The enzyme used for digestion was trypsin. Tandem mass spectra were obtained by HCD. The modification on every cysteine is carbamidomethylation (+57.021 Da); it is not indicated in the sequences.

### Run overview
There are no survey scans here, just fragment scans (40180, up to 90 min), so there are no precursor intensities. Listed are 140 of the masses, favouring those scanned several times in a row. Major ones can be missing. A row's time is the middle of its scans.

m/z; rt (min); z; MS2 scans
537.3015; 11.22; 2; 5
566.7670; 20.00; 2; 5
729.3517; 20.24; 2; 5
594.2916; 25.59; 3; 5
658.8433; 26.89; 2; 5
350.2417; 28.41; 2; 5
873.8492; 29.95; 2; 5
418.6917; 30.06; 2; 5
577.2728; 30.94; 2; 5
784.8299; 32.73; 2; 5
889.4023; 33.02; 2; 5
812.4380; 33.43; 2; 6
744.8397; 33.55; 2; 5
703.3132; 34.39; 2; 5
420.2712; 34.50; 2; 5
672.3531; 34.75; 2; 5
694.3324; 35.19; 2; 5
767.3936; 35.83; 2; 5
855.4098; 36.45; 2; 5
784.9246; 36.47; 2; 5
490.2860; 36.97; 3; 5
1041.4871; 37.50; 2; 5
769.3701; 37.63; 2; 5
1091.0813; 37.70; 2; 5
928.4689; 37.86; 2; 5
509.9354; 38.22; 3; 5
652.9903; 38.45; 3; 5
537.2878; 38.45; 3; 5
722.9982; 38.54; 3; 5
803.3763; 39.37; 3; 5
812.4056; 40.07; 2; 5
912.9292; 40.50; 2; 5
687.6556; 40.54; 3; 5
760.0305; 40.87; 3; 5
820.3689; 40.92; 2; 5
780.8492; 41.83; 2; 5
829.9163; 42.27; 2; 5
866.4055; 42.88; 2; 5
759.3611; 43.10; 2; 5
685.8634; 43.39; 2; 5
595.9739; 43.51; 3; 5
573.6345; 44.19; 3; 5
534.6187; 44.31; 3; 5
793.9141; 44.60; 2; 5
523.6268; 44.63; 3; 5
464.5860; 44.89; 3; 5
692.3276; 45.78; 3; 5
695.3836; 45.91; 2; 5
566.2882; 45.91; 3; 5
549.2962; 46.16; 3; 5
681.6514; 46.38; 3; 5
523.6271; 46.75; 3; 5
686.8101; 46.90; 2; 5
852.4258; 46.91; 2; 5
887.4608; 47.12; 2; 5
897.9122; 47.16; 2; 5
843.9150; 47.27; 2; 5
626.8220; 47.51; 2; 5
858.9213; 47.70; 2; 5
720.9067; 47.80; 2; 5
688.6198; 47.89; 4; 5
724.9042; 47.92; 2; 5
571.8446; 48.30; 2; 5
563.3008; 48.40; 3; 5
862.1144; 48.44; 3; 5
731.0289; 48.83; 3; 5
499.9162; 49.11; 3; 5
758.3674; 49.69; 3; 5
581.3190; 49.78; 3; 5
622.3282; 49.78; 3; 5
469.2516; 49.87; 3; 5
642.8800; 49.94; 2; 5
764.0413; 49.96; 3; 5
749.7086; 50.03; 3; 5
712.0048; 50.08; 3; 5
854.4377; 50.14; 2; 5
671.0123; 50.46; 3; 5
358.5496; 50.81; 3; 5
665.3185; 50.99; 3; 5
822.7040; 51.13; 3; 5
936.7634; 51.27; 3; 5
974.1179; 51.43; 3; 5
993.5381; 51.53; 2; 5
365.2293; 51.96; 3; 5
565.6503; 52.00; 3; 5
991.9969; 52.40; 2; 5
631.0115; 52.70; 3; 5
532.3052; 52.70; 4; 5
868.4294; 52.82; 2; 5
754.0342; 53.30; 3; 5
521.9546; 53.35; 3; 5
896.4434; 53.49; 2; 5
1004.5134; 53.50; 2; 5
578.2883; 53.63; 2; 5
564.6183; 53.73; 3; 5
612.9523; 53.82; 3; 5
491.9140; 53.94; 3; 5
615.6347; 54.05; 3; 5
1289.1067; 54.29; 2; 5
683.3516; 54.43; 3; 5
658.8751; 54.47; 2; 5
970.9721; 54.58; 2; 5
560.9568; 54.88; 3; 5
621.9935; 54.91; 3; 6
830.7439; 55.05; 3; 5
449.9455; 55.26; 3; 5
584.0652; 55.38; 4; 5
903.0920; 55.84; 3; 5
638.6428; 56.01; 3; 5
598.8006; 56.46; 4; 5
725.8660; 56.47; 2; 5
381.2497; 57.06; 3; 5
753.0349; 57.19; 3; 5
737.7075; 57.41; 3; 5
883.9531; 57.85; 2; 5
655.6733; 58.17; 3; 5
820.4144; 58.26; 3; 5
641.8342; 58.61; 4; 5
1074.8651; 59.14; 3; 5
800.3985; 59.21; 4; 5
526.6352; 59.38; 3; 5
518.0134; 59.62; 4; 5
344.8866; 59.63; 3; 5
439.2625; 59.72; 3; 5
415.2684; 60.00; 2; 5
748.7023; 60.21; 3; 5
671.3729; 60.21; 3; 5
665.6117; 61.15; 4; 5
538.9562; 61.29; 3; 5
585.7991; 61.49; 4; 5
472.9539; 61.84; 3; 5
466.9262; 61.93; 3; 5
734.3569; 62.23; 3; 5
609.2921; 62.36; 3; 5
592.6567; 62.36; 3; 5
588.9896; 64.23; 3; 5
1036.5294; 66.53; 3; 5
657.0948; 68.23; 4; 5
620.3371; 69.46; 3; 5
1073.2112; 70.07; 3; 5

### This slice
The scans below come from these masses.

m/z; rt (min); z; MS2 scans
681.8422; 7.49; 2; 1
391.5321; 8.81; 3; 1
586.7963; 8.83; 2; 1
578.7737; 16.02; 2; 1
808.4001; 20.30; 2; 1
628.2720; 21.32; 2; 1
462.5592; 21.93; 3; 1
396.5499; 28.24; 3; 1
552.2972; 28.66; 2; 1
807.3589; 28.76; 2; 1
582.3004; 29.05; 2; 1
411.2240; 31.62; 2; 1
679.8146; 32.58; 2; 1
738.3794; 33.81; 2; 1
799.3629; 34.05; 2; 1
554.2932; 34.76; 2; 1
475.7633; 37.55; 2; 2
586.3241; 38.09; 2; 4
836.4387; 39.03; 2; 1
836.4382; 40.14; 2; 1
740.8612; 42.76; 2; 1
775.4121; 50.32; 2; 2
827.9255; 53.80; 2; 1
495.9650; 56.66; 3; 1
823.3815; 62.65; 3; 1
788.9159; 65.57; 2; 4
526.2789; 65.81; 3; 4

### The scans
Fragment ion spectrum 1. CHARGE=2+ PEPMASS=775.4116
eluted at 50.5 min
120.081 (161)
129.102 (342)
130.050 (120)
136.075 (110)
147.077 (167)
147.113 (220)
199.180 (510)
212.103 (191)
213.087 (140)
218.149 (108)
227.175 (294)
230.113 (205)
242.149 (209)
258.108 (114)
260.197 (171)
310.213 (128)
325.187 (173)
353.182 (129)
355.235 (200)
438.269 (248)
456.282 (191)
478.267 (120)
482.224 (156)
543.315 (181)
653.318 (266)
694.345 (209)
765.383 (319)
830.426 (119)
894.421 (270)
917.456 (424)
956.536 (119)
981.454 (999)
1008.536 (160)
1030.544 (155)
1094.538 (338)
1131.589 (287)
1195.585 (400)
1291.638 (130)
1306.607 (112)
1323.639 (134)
Best candidate: LLQTLSEATDM[+15.9949]LAK
ID confidence: firm
Matched peaks:
mz,ion
981.454,y9
199.180,a2
917.456,y9-CH4SO
1195.585,y11
129.102,y1-H2O
1094.538,y10
765.383,y7
227.175,b2
1131.589,y11-CH4SO
894.421,y8
653.318,y12-H2O^2+
438.269,b4-H2O
147.113,y1
694.345,y6
242.149,int(LQ)
230.113,int(QT)
355.235,b3
212.103,int(QT-H2O)
456.282,b4
482.224,y9-H2O^2+
1030.544,y10-CH4SO
1323.639,y12
478.267,y4
830.426,y8-CH4SO
1306.607,y12-NH3
218.149,y2

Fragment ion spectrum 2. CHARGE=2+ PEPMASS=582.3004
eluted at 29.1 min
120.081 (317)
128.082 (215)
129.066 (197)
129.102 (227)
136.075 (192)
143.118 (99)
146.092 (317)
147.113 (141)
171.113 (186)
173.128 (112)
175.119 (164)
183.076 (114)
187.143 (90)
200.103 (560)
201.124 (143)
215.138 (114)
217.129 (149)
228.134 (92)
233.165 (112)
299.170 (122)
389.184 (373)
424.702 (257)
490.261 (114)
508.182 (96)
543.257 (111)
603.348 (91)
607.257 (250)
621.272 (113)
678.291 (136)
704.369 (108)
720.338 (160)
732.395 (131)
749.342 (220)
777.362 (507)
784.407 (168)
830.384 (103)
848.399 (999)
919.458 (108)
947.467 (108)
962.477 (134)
Best candidate: LSTEEIISDR selected as M+1
ID confidence: good
Matched peaks:
mz,ion
175.119,y1
201.124,b2
962.477,y8
732.395,y6
490.261,y4
173.128,a2
603.348,y5

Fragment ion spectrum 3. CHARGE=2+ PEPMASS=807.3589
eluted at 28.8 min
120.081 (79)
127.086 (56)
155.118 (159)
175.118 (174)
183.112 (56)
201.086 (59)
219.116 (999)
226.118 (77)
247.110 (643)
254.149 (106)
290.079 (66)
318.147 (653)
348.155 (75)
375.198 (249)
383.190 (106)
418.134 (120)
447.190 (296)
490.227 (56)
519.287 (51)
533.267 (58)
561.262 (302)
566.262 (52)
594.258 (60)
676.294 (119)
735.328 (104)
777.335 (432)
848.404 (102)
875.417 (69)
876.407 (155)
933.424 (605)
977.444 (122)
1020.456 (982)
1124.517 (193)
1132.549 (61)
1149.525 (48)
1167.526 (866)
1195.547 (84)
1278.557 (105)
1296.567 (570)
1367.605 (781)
Best candidate: M[+15.9949]VAEFSGVTDADAER
ID confidence: firm
Matched peaks:
mz,ion
219.116,a2
1020.456,y10
1167.526,y11
1367.605,y13
318.147,b3
247.110,b2
933.424,y9
1296.567,y12
777.335,y7
561.262,y5
447.190,b4
375.198,y3
175.118,y1
876.407,y8
676.294,y6
383.190,b4-CH4SO
254.149,b3-CH4SO
1278.557,y12-H2O
120.081,imm. F
348.155,int(AEF)
594.258,b5
201.086,int(AE)
490.227,y4
183.112,b2-CH4SO
566.262,a5
1149.525,y11-H2O

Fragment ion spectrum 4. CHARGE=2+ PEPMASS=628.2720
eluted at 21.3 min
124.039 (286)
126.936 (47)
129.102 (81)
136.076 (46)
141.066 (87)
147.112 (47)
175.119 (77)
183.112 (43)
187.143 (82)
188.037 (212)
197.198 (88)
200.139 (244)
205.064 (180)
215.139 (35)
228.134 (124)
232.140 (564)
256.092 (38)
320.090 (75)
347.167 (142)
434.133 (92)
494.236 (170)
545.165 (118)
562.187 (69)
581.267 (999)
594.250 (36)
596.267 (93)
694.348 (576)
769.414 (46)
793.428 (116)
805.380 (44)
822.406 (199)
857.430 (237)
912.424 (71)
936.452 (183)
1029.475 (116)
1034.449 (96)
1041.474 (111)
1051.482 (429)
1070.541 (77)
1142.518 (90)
Best candidate: GM[+15.9949]DNQISFDGR
ID confidence: firm
Matched peaks:
mz,ion
581.267,y5
694.348,y6
232.140,y2
1051.482,y9
822.406,y7
936.452,y8
205.064,b2
494.236,y4
347.167,y3
545.165,b5-NH3
1034.449,y9-NH3
434.133,b4
141.066,b2-CH4SO
175.119,y1
320.090,b3
562.187,b5
805.380,y7-NH3
256.092,b3-CH4SO

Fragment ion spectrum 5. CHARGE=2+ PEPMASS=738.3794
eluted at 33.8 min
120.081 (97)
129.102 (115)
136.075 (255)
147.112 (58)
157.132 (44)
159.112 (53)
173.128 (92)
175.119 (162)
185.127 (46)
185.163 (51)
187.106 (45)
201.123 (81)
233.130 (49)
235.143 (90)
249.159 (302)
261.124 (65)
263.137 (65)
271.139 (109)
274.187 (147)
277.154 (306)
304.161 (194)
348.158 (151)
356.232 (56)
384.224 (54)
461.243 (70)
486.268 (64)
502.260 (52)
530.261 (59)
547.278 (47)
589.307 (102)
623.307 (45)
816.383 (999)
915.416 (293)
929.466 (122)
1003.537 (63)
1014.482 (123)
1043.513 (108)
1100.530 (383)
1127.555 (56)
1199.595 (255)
Best candidate: IYVGNLPSNVDER
ID confidence: firm
Matched peaks:
mz,ion
816.383,y7
1100.530,y10
277.154,b2
249.159,a2
136.075,imm. Y
1199.595,y11
304.161,y2
175.119,y1
929.466,y8
271.139,int(VGN)
1043.513,y9
235.143,int(YV-CO)
263.137,int(YV)
530.261,b5-NH3
384.224,int(VGNL)
Apparently also in the isolation window: SIM[+15.9949]LVGNEEPDVR (2+), giving b2 201.123, y2 274.187, b3 348.158, b4 461.243, y4 486.268, y8 915.416, y9 1014.482

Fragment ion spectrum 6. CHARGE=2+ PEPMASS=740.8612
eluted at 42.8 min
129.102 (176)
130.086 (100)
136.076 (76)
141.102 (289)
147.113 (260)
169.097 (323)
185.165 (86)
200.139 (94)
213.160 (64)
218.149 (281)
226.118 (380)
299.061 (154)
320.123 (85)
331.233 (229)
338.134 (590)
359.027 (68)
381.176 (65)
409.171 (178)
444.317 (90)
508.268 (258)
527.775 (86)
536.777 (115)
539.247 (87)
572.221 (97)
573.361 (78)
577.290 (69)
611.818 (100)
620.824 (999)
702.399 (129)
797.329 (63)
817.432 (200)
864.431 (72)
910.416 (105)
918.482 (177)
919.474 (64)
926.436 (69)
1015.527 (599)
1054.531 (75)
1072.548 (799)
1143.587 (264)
Best candidate: [-17.0265]-QEPAGPTDEEILAK
ID confidence: firm
Matched peaks:
mz,ion
620.824,y12^2+
1072.548,y10
1015.527,y9
338.134,b3
226.118,int(PAG)
169.097,int(PA)
141.102,int(PA-CO)
218.149,y2
1143.587,y11
147.113,y1
508.268,y9^2+
331.233,y3
817.432,y7
409.171,b4
918.482,y8
129.102,y1-H2O
702.399,y6
536.777,y10^2+
611.818,y12-H2O^2+
130.086,y1-NH3
572.221,int(PTDEE)
200.139,y2-H2O
444.317,y4
539.247,int(PAGPTD)
527.775,y10-H2O^2+
320.123,b3-H2O
573.361,y5
1054.531,y10-H2O
381.176,a4

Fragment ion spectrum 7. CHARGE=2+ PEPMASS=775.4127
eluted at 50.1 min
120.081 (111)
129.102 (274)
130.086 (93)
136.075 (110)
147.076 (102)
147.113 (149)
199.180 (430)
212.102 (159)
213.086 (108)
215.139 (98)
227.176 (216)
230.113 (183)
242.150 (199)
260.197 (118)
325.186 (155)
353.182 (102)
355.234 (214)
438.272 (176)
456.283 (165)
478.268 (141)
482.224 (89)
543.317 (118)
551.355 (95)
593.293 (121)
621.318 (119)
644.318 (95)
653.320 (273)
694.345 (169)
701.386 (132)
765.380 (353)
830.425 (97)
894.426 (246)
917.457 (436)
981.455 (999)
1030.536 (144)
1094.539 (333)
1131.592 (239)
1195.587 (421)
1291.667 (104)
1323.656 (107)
The same precursor as scan 1 and at about the same time. Recurring here: that scan's y4, y6, y7, y8, y9, y10, y11 and y12.
Best candidate: LLQTLSEATDM[+15.9949]LAK
ID confidence: firm
Matched peaks:
mz,ion
981.455,y9
917.457,y9-CH4SO
199.180,a2
1195.587,y11
765.380,y7
1094.539,y10
129.102,y1-H2O
653.320,y12-H2O^2+
894.426,y8
1131.592,y11-CH4SO
227.176,b2
355.234,b3
242.150,int(LQ)
230.113,int(QT)
438.272,b4-H2O
694.345,y6
456.283,b4
212.102,int(QT-H2O)
147.113,y1
1030.536,y10-CH4SO
478.268,y4
701.386,y7-CH4SO
593.293,y5
1323.656,y12
215.139,int(TL)
830.425,y8-CH4SO
551.355,b5-H2O
130.086,y1-NH3
482.224,y9-H2O^2+

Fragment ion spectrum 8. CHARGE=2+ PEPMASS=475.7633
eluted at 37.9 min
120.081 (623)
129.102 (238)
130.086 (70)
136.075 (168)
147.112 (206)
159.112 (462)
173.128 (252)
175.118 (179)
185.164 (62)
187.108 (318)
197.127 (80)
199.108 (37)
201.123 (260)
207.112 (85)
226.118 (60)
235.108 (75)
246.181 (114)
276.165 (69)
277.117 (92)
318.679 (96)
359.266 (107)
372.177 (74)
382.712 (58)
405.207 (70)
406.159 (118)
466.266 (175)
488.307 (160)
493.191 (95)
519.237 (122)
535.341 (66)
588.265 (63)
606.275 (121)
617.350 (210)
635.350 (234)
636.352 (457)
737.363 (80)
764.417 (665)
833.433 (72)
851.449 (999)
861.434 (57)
Best candidate: VSFEELVK
ID confidence: firm
Matched peaks:
mz,ion
851.449,y7
764.417,y6
120.081,imm. F
159.112,a2
187.108,b2
129.102,y1-H2O
617.350,y5
147.112,y1
488.307,y4
406.159,int(FEE)
246.181,y2
359.266,y3
493.191,int(SFEE)
277.117,int(FE)
207.112,int(SF-CO)
235.108,int(SF)
372.177,int(EEL)
833.433,y7-H2O
130.086,y1-NH3
382.712,y6^2+

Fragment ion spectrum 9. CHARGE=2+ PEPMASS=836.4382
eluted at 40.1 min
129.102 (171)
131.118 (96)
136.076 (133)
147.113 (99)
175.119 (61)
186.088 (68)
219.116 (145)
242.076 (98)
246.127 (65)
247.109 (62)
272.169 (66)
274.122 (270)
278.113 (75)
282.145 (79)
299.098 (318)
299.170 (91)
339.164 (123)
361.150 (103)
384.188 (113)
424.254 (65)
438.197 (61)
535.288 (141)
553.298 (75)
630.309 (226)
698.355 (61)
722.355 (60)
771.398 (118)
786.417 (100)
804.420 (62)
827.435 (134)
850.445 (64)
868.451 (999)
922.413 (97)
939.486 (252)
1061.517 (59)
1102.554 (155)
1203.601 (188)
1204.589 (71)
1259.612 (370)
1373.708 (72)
Best candidate: QGLGLTYAPPAGDVNAK
ID confidence: firm
Matched peaks:
mz,ion
868.451,y9
939.486,y10
1203.601,y12
129.102,y1-H2O
1102.554,y11
827.435,prec-H2O^2+
136.076,imm. Y
339.164,b4-NH3
771.398,y8
786.417,b8-H2O
147.113,y1
299.170,b3
282.145,b3-NH3
553.298,b6-NH3
1373.708,y14
186.088,b2
850.445,y9-H2O
804.420,b8
438.197,int(PPAGD)

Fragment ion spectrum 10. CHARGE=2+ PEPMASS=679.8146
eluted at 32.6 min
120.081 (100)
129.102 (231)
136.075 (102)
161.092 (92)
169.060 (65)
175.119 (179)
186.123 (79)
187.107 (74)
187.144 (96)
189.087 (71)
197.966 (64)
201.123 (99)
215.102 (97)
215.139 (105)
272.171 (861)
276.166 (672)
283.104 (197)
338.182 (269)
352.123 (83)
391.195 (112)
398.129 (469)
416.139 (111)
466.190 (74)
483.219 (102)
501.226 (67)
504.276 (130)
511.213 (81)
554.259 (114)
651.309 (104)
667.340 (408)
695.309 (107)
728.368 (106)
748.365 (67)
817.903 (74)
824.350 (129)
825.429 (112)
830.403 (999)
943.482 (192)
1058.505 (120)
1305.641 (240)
Best candidate: NADDLYYQGATK
ID confidence: good
Matched peaks:
mz,ion
830.403,y7
398.129,b4-H2O
667.340,y6
129.102,y1-H2O
283.104,b3-H2O
943.482,y8
504.276,y5
1058.505,y9
416.139,b4
136.075,imm. Y
511.213,b5-H2O
169.060,b2-NH3

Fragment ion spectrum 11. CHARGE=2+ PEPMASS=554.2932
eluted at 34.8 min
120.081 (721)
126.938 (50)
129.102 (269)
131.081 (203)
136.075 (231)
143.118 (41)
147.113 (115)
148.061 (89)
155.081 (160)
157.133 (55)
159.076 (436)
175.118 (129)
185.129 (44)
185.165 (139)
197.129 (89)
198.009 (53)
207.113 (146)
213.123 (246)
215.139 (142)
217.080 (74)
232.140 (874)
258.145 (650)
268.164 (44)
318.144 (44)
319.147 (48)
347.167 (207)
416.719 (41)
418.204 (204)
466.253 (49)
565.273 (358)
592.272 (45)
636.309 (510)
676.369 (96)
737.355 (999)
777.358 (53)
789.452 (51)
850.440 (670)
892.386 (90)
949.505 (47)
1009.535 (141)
Best candidate: SAVLTAFAN[+0.9840]GR
ID confidence: firm
Matched peaks:
mz,ion
737.355,y7
232.140,y2
120.081,imm. F
850.440,y8
258.145,b3
636.309,y6
159.076,b2
565.273,y5
347.167,y3
418.204,y4
131.081,a2
215.139,int(LT)
175.118,y1
197.129,int(LT-H2O)
466.253,y9-H2O^2+
949.505,y9
416.719,y8-H2O^2+

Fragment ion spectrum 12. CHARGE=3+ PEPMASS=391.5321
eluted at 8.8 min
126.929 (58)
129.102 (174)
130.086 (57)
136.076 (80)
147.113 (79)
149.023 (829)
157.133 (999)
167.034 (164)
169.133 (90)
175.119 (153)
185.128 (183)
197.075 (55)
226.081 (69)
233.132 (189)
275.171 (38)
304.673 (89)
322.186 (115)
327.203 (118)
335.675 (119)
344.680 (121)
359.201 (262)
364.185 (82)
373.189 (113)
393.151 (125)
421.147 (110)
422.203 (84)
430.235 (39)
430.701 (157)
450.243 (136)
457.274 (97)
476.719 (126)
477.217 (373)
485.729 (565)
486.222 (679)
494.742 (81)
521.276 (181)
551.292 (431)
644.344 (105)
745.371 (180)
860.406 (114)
Best candidate: ALQDGHTQFR
ID confidence: firm
Matched peaks:
mz,ion
157.133,a2
486.222,y8-NH3^2+
485.729,y8-H2O^2+
551.292,y4
185.128,b2
745.371,y6
430.701,y7^2+
175.119,y1
450.243,y3
344.680,y5^2+
335.675,y5-H2O^2+
322.186,y2
860.406,y7
373.189,y6^2+
364.185,y6-H2O^2+
494.742,y8^2+

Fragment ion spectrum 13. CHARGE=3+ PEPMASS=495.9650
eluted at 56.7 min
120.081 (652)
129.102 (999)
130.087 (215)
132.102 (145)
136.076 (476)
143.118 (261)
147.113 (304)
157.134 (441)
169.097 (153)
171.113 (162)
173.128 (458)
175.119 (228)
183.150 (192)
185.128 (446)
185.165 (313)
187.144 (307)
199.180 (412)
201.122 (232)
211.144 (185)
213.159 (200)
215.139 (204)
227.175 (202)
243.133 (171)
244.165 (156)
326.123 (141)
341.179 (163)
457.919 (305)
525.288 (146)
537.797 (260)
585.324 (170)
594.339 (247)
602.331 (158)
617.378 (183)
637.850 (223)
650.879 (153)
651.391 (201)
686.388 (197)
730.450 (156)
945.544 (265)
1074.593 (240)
Best candidate: LKDEVINLQATLK selected as M+1
ID confidence: tentative
Matched peaks:
mz,ion
129.102,y1-H2O
147.113,y1
130.087,y1-NH3
686.388,y12^2+
585.324,b5

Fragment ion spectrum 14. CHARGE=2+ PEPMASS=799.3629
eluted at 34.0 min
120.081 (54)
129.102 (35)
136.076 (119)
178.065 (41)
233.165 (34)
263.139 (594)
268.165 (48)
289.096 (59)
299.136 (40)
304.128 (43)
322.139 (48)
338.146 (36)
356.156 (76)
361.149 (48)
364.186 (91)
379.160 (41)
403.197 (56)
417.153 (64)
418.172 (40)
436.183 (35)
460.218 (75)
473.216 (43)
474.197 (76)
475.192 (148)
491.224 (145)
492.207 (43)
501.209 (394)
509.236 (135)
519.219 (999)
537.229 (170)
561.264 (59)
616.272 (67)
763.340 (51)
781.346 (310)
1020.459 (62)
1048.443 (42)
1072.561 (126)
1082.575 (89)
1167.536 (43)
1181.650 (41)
Relative to scan 3, the neutral mass is about 15.99 Da lighter. Recurring here: that scan's y5, y10 and y11.
Best candidate: MVAEFSGVTDADAER
ID confidence: tentative
Matched peaks:
mz,ion
1020.459,y10
561.264,y5
120.081,imm. F
1167.536,y11

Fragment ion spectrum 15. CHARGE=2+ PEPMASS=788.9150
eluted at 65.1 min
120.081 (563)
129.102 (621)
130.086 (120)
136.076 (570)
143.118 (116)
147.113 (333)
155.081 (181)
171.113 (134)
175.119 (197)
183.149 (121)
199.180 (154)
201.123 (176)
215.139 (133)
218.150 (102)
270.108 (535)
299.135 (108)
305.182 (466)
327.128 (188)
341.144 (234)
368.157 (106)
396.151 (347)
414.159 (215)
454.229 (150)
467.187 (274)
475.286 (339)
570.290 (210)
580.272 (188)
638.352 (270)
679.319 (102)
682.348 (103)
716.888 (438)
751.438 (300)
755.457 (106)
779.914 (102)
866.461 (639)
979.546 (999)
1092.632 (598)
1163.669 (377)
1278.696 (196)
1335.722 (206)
Best candidate: SGPGDALLDLYGISAK
ID confidence: firm
Matched peaks:
mz,ion
979.546,y9
866.461,y8
129.102,y1-H2O
1092.632,y10
136.076,imm. Y
270.108,int(PGD)
305.182,y3
716.888,y14^2+
1163.669,y11
396.151,b5-H2O
475.286,y5
147.113,y1
751.438,y7
467.187,b6-H2O
638.352,y6
341.144,int(PGDA)
414.159,b5
1335.722,y13
1278.696,y12
580.272,b7-H2O
327.128,int(GPGD)
155.081,int(GP)
201.123,y2-NH3
454.229,int(PGDAL)
171.113,int(GI)
130.086,y1-NH3
143.118,int(GI-CO)
299.135,b4
218.150,y2
779.914,prec-H2O^2+

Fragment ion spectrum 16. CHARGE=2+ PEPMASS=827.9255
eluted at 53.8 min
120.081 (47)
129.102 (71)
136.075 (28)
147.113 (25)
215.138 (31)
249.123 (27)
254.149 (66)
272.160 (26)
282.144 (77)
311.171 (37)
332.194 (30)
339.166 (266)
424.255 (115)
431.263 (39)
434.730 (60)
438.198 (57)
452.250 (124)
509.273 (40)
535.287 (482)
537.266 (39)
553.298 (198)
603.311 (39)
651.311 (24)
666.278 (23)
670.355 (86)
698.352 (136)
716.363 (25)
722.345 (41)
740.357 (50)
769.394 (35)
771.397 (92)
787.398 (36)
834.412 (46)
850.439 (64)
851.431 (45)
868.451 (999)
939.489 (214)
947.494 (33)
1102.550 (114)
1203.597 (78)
Against scan 9, this peptide measures about 17.03 Da lighter. The peaks in common include scan 9's y1, y8, y9, y10, y11 and y12. Shifted by that mass: scan 9's b3 to 282.144, b8 to 787.398.
Best candidate: [-17.0265]-QGLGLTYAPPAGDVNAK
ID confidence: firm
Matched peaks:
mz,ion
868.451,y9
535.287,b6-H2O
339.166,b4
939.489,y10
553.298,b6
698.352,b7-H2O
452.250,b5
424.255,a5
1102.550,y11
771.397,y8
1203.597,y12
282.144,b3
129.102,y1-H2O
254.149,a3
850.439,y9-H2O
434.730,y9^2+
438.198,int(PPAGD)
851.431,y9-NH3
537.266,int(PPAGDV)
431.263,y4
603.311,y6
311.171,a4
787.398,b8
769.394,b8-H2O
215.138,int(LT)
332.194,y3
136.075,imm. Y
272.160,int(GLT)
147.113,y1
716.363,b7

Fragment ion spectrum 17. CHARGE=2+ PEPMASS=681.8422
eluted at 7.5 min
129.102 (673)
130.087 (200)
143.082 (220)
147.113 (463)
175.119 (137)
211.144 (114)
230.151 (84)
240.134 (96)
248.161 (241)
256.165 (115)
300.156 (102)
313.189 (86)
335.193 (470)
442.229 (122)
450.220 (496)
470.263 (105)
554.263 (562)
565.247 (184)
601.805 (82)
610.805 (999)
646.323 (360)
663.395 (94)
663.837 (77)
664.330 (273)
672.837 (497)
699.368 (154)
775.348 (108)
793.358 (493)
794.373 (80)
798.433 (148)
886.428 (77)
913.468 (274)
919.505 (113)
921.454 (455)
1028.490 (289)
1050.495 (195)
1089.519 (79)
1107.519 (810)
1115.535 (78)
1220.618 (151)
Best candidate: AAKEADLDDVSTK
ID confidence: good
Matched peaks:
mz,ion
610.805,y11^2+
129.102,y1-H2O
672.837,prec-H2O^2+
335.193,y3
147.113,y1
646.323,y12^2+
1028.490,b10
248.161,y2
143.082,b2
130.087,y1-NH3
699.368,b7
300.156,int(ADL)
230.151,y2-H2O
601.805,y11-H2O^2+

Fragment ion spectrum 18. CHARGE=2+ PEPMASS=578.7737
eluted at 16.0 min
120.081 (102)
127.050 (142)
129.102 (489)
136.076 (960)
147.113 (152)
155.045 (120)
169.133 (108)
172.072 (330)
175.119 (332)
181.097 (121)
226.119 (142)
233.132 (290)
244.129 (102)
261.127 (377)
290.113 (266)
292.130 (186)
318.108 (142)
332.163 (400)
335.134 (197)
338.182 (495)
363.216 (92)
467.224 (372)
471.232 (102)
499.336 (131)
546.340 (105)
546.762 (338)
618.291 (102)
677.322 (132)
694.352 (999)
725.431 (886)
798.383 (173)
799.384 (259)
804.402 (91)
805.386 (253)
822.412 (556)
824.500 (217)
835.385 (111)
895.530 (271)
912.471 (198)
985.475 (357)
Best candidate: GNYQNLEYR
ID confidence: firm
Matched peaks:
mz,ion
694.352,y5
136.076,imm. Y
822.412,y6
338.182,y2
467.224,y3
985.475,y7
175.119,y1
172.072,b2
805.386,y6-NH3
335.134,b3
292.130,int(YQ)
318.108,b3-NH3
677.322,y5-NH3
155.045,b2-NH3
804.402,y6-H2O

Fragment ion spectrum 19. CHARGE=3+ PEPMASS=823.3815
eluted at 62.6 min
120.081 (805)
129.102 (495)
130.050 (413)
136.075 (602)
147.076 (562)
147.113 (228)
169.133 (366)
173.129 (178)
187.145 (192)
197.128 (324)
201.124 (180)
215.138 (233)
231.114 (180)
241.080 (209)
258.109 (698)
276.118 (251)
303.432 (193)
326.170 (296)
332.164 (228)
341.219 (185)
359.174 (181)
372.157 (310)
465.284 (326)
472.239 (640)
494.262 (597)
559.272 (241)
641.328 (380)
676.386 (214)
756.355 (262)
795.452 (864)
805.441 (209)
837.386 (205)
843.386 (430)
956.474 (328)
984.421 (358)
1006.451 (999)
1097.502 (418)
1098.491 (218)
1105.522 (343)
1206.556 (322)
Best candidate: EIM[+15.9949]TNGPVEGAFTVYSDFPSYK
ID confidence: good
Matched peaks:
mz,ion
1006.451,y8
120.081,imm. F
258.109,int(EGA)
136.075,imm. Y
494.262,y4
147.076,y2-NH3^2+
129.102,y1-H2O
843.386,y7
1097.502,b11-H2O
641.328,y5
169.133,int(PV-CO)
1105.522,y9
197.128,int(PV)
1206.556,y10
372.157,b3-H2O
326.170,b3-CH4SO
756.355,y6
215.138,a2
147.113,y1
201.124,int(TV)
173.129,int(TV-CO)

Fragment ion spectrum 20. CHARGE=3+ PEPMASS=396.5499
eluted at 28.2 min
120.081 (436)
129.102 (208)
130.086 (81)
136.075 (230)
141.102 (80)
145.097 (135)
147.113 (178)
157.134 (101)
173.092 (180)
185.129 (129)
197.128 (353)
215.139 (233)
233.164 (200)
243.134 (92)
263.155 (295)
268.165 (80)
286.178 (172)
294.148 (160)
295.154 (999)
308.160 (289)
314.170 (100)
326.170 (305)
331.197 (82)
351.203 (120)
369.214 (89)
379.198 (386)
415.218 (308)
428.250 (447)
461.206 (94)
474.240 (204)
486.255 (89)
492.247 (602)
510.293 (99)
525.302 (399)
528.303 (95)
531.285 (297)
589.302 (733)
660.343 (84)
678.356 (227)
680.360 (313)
Best candidate: EITALAPPTM[+15.9949]K
ID confidence: firm
Matched peaks:
mz,ion
295.154,y5^2+
589.302,y5
492.247,y4
428.250,y4-CH4SO
525.302,y5-CH4SO
415.218,b4
326.170,b3-H2O
263.155,y5-CH4SO^2+
215.139,a2
129.102,y1-H2O
474.240,y4-H2O
173.092,int(TA)
147.113,y1
286.178,int(ITA)
294.148,y2
145.097,int(TA-CO)
185.129,int(AL)
157.134,int(AL-CO)
510.293,b5-H2O
528.303,b5
243.134,b2
660.343,y6
331.197,y3-CH4SO
130.086,y1-NH3
268.165,int(ITA-H2O)

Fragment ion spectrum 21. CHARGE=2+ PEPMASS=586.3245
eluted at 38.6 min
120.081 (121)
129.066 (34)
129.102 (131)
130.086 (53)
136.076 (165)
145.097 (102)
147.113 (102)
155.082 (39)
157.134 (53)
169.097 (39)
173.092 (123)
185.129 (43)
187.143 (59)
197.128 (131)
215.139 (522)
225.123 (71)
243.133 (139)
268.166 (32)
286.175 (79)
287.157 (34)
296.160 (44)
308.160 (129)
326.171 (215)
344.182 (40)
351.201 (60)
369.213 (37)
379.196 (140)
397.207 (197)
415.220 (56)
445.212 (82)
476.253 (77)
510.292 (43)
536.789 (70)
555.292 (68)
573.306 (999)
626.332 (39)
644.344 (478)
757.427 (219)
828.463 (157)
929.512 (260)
Against scan 20, the neutral mass is about 15.99 Da lighter. Recurring here: scan 20's b2, b4 and y1. Shifted by that mass, divided by the ion's charge: that scan's y4 to 476.253, y5 to 573.306, y5^2+ to 287.157, y6 to 644.344.
Best candidate: EITALAPPTMK
ID confidence: firm
Matched peaks:
mz,ion
573.306,y5
215.139,a2
644.344,y6
929.512,y9
757.427,y7
326.171,b3-H2O
397.207,b4-H2O
828.463,y8
379.196,y3
243.133,b2
129.102,y1-H2O
173.092,int(TA)
147.113,y1
145.097,int(TA-CO)
286.175,int(ITA)
476.253,y4
225.123,b2-H2O
555.292,y5-H2O
415.220,b4
130.086,y1-NH3
157.134,int(AL-CO)
296.160,int(PPT)
510.292,b5-H2O
185.129,int(AL)
344.182,b3
169.097,int(AP)
155.082,int(TA-H2O)
626.332,y6-H2O
287.157,y5^2+
268.166,int(ITA-H2O)

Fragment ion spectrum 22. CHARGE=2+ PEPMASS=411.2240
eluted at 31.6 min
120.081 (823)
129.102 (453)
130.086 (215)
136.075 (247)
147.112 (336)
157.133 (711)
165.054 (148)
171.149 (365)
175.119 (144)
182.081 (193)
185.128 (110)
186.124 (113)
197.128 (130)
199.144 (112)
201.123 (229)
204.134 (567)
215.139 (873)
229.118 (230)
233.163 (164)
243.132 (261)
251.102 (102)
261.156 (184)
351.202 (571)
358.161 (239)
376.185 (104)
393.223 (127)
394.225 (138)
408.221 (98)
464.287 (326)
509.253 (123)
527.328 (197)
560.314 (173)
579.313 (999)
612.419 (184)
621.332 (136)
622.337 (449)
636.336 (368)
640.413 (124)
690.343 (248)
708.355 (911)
Best candidate: LEDLFGK
ID confidence: good
Matched peaks:
mz,ion
579.313,y5
708.355,y6
215.139,a2
120.081,imm. F
351.202,y3
204.134,y2
129.102,y1-H2O
147.112,y1
464.287,y4
243.132,b2
690.343,y6-H2O
358.161,b3
229.118,int(DL)
201.123,int(DL-CO)
130.086,y1-NH3
186.124,y2-H2O
376.185,int(DLF)

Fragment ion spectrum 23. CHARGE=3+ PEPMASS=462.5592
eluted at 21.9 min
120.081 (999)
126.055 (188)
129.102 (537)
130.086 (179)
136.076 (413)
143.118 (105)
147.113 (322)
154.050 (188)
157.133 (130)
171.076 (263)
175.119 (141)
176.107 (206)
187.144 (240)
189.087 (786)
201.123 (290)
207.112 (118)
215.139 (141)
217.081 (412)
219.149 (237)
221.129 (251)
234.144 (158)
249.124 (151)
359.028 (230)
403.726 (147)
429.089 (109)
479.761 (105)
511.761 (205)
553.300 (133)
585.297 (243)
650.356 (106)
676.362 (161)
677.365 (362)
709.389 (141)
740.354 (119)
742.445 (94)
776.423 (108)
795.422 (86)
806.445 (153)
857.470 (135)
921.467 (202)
Best candidate: SEFTDGVM[+15.9949]KLDK
ID confidence: firm
Matched peaks:
mz,ion
120.081,imm. F
189.087,a2
129.102,y1-H2O
217.081,b2
147.113,y1
221.129,int(FT-CO)
585.297,y10^2+
511.761,y9^2+
921.467,y8
130.086,y1-NH3
806.445,y7
249.124,int(FT)
403.726,y7^2+
857.470,y8-CH4SO
553.300,y10-CH4SO^2+
650.356,y5
479.761,y9-CH4SO^2+
742.445,y7-CH4SO

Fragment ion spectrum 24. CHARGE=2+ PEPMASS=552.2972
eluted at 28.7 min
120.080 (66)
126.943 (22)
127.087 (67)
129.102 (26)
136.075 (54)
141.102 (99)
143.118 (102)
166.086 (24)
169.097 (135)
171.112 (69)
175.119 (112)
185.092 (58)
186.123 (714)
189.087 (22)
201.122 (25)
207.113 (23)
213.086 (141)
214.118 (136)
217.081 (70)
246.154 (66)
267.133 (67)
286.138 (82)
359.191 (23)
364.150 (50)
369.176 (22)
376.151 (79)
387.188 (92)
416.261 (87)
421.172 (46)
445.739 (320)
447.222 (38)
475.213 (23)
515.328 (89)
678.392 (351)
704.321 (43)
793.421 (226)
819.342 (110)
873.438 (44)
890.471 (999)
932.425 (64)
Best candidate: NVPDYVLQR
ID confidence: firm
Matched peaks:
mz,ion
890.471,y7
186.123,a2
678.392,y5
445.739,y7^2+
793.421,y6
213.086,int(PD)
214.118,b2
175.119,y1
515.328,y4
416.261,y3
376.151,int(PDY)
185.092,int(PD-CO)
136.075,imm. Y
873.438,y7-NH3

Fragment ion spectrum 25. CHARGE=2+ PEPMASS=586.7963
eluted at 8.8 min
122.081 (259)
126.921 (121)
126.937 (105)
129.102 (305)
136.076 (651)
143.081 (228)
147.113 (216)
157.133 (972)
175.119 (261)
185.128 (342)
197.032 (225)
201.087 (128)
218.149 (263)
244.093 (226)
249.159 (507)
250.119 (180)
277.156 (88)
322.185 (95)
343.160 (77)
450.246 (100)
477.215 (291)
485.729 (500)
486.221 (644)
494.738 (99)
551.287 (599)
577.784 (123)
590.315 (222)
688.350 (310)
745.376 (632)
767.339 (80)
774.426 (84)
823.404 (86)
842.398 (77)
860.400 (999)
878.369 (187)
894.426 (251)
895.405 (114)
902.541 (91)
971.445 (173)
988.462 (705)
The same neutral mass as scan 12, at another charge and at about the same time. Recurring here: scan 12's b2, y1, y2, y3, y4, y6, y7 and y8^2+.
Best candidate: ALQDGHTQFR
ID confidence: firm
Matched peaks:
mz,ion
860.400,y7
157.133,a2
988.462,y8
486.221,y8-NH3^2+
745.376,y6
551.287,y4
485.729,y8-H2O^2+
185.128,b2
688.350,y5
175.119,y1
244.093,int(QD)
971.445,y8-NH3
577.784,prec-H2O^2+
450.246,y3
494.738,y8^2+
322.185,y2
842.398,y7-H2O

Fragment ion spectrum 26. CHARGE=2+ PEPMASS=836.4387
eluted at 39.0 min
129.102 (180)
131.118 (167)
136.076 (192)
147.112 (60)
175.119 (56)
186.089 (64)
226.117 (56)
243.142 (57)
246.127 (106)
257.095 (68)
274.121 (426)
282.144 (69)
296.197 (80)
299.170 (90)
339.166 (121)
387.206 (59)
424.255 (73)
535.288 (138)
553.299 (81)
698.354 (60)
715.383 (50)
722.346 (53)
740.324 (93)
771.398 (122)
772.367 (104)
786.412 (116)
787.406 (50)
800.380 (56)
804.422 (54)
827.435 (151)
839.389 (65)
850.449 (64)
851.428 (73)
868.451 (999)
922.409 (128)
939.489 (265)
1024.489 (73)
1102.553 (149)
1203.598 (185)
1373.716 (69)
Same precursor as scan 9. Recurring here: that scan's b8, y1, y8, y9, y10, y11, y12 and y14.
Best candidate: QGLGLTYAPPAGDVNAK
ID confidence: firm
Matched peaks:
mz,ion
868.451,y9
939.489,y10
136.076,imm. Y
1203.598,y12
129.102,y1-H2O
827.435,prec-H2O^2+
1102.553,y11
771.398,y8
339.166,b4-NH3
786.412,b8-H2O
299.170,b3
553.299,b6-NH3
851.428,y9-NH3
282.144,b3-NH3
1373.716,y14
186.089,b2
147.112,y1
226.117,int(PAG)
804.422,b8
715.383,b7-H2O

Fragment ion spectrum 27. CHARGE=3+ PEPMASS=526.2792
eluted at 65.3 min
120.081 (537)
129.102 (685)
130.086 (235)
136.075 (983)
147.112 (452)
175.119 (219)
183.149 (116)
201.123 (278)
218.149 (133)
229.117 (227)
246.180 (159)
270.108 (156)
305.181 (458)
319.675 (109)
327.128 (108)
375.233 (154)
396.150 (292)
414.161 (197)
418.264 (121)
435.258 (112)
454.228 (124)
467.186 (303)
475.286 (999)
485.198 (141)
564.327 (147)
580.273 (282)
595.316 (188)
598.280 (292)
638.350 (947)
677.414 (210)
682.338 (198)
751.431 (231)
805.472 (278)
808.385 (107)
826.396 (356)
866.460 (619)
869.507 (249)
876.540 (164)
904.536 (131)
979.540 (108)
The same neutral mass as scan 15, in a different charge state and at about the same time. Shared peaks include that scan's y1, y2, y3, y5, y6, y7, y8 and y9.
Best candidate: SGPGDALLDLYGISAK
ID confidence: firm
Matched peaks:
mz,ion
475.286,y5
136.075,imm. Y
638.350,y6
129.102,y1-H2O
866.460,y8
305.181,y3
147.112,y1
826.396,b9
467.186,b6-H2O
396.150,b5-H2O
598.280,b7
580.273,b7-H2O
201.123,y2-NH3
130.086,y1-NH3
751.431,y7
229.117,int(LD)
414.161,b5
270.108,int(PGD)
485.198,b6
218.149,y2
454.228,int(PGDAL)
418.264,y4
319.675,y6^2+
327.128,int(GPGD)
979.540,y9
808.385,b9-H2O

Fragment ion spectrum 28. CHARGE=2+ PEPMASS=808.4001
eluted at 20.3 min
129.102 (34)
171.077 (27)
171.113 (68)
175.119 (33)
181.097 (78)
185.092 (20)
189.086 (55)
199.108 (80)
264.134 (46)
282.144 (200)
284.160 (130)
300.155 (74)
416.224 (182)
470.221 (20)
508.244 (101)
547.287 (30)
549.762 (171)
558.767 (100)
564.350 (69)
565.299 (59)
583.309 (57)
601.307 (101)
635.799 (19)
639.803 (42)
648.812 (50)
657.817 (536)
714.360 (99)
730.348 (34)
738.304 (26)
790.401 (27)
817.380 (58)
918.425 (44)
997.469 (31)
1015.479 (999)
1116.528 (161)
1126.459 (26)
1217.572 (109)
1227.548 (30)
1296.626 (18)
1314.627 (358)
Best candidate: TSLPTTPTSEGQPGSR
ID confidence: firm
Matched peaks:
mz,ion
657.817,y13^2+
1314.627,y13
282.144,int(PTT-H2O)
416.224,y4
549.762,y11-H2O^2+
1116.528,y11
284.160,b3-H2O
1217.572,y12
601.307,y6
508.244,y10^2+
558.767,y11^2+
714.360,y14^2+
199.108,int(PT)
181.097,int(PT-H2O)
300.155,int(PTT)
171.113,int(PT-CO)
817.380,y8
583.309,b6-H2O
189.086,b2
648.812,y13-H2O^2+
918.425,y9
730.348,y7
175.119,y1
171.077,b2-H2O
1296.626,y13-H2O

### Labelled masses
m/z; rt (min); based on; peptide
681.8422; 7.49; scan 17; AAKEADLDDVSTK
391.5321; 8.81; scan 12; ALQDGHTQFR
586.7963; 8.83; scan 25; ALQDGHTQFR
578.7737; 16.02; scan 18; GNYQNLEYR
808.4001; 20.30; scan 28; TSLPTTPTSEGQPGSR
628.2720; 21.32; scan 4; GM[+15.9949]DNQISFDGR
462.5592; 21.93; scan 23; SEFTDGVM[+15.9949]KLDK
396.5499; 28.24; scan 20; EITALAPPTM[+15.9949]K
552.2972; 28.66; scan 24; NVPDYVLQR
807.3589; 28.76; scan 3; M[+15.9949]VAEFSGVTDADAER
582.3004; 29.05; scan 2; LSTEEIISDR selected as M+1
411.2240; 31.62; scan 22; LEDLFGK
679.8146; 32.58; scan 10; NADDLYYQGATK
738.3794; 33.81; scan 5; IYVGNLPSNVDER
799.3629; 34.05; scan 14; MVAEFSGVTDADAER (uncertain)
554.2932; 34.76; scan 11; SAVLTAFAN[+0.9840]GR
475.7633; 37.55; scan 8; VSFEELVK
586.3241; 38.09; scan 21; EITALAPPTMK
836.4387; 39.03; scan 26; QGLGLTYAPPAGDVNAK
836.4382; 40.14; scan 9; QGLGLTYAPPAGDVNAK
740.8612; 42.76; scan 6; [-17.0265]-QEPAGPTDEEILAK
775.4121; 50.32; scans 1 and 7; LLQTLSEATDM[+15.9949]LAK
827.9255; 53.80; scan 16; [-17.0265]-QGLGLTYAPPAGDVNAK
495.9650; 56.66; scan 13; LKDEVINLQATLK selected as M+1 (uncertain)
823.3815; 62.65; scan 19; EIM[+15.9949]TNGPVEGAFTVYSDFPSYK
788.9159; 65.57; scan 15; SGPGDALLDLYGISAK
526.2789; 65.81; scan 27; SGPGDALLDLYGISAK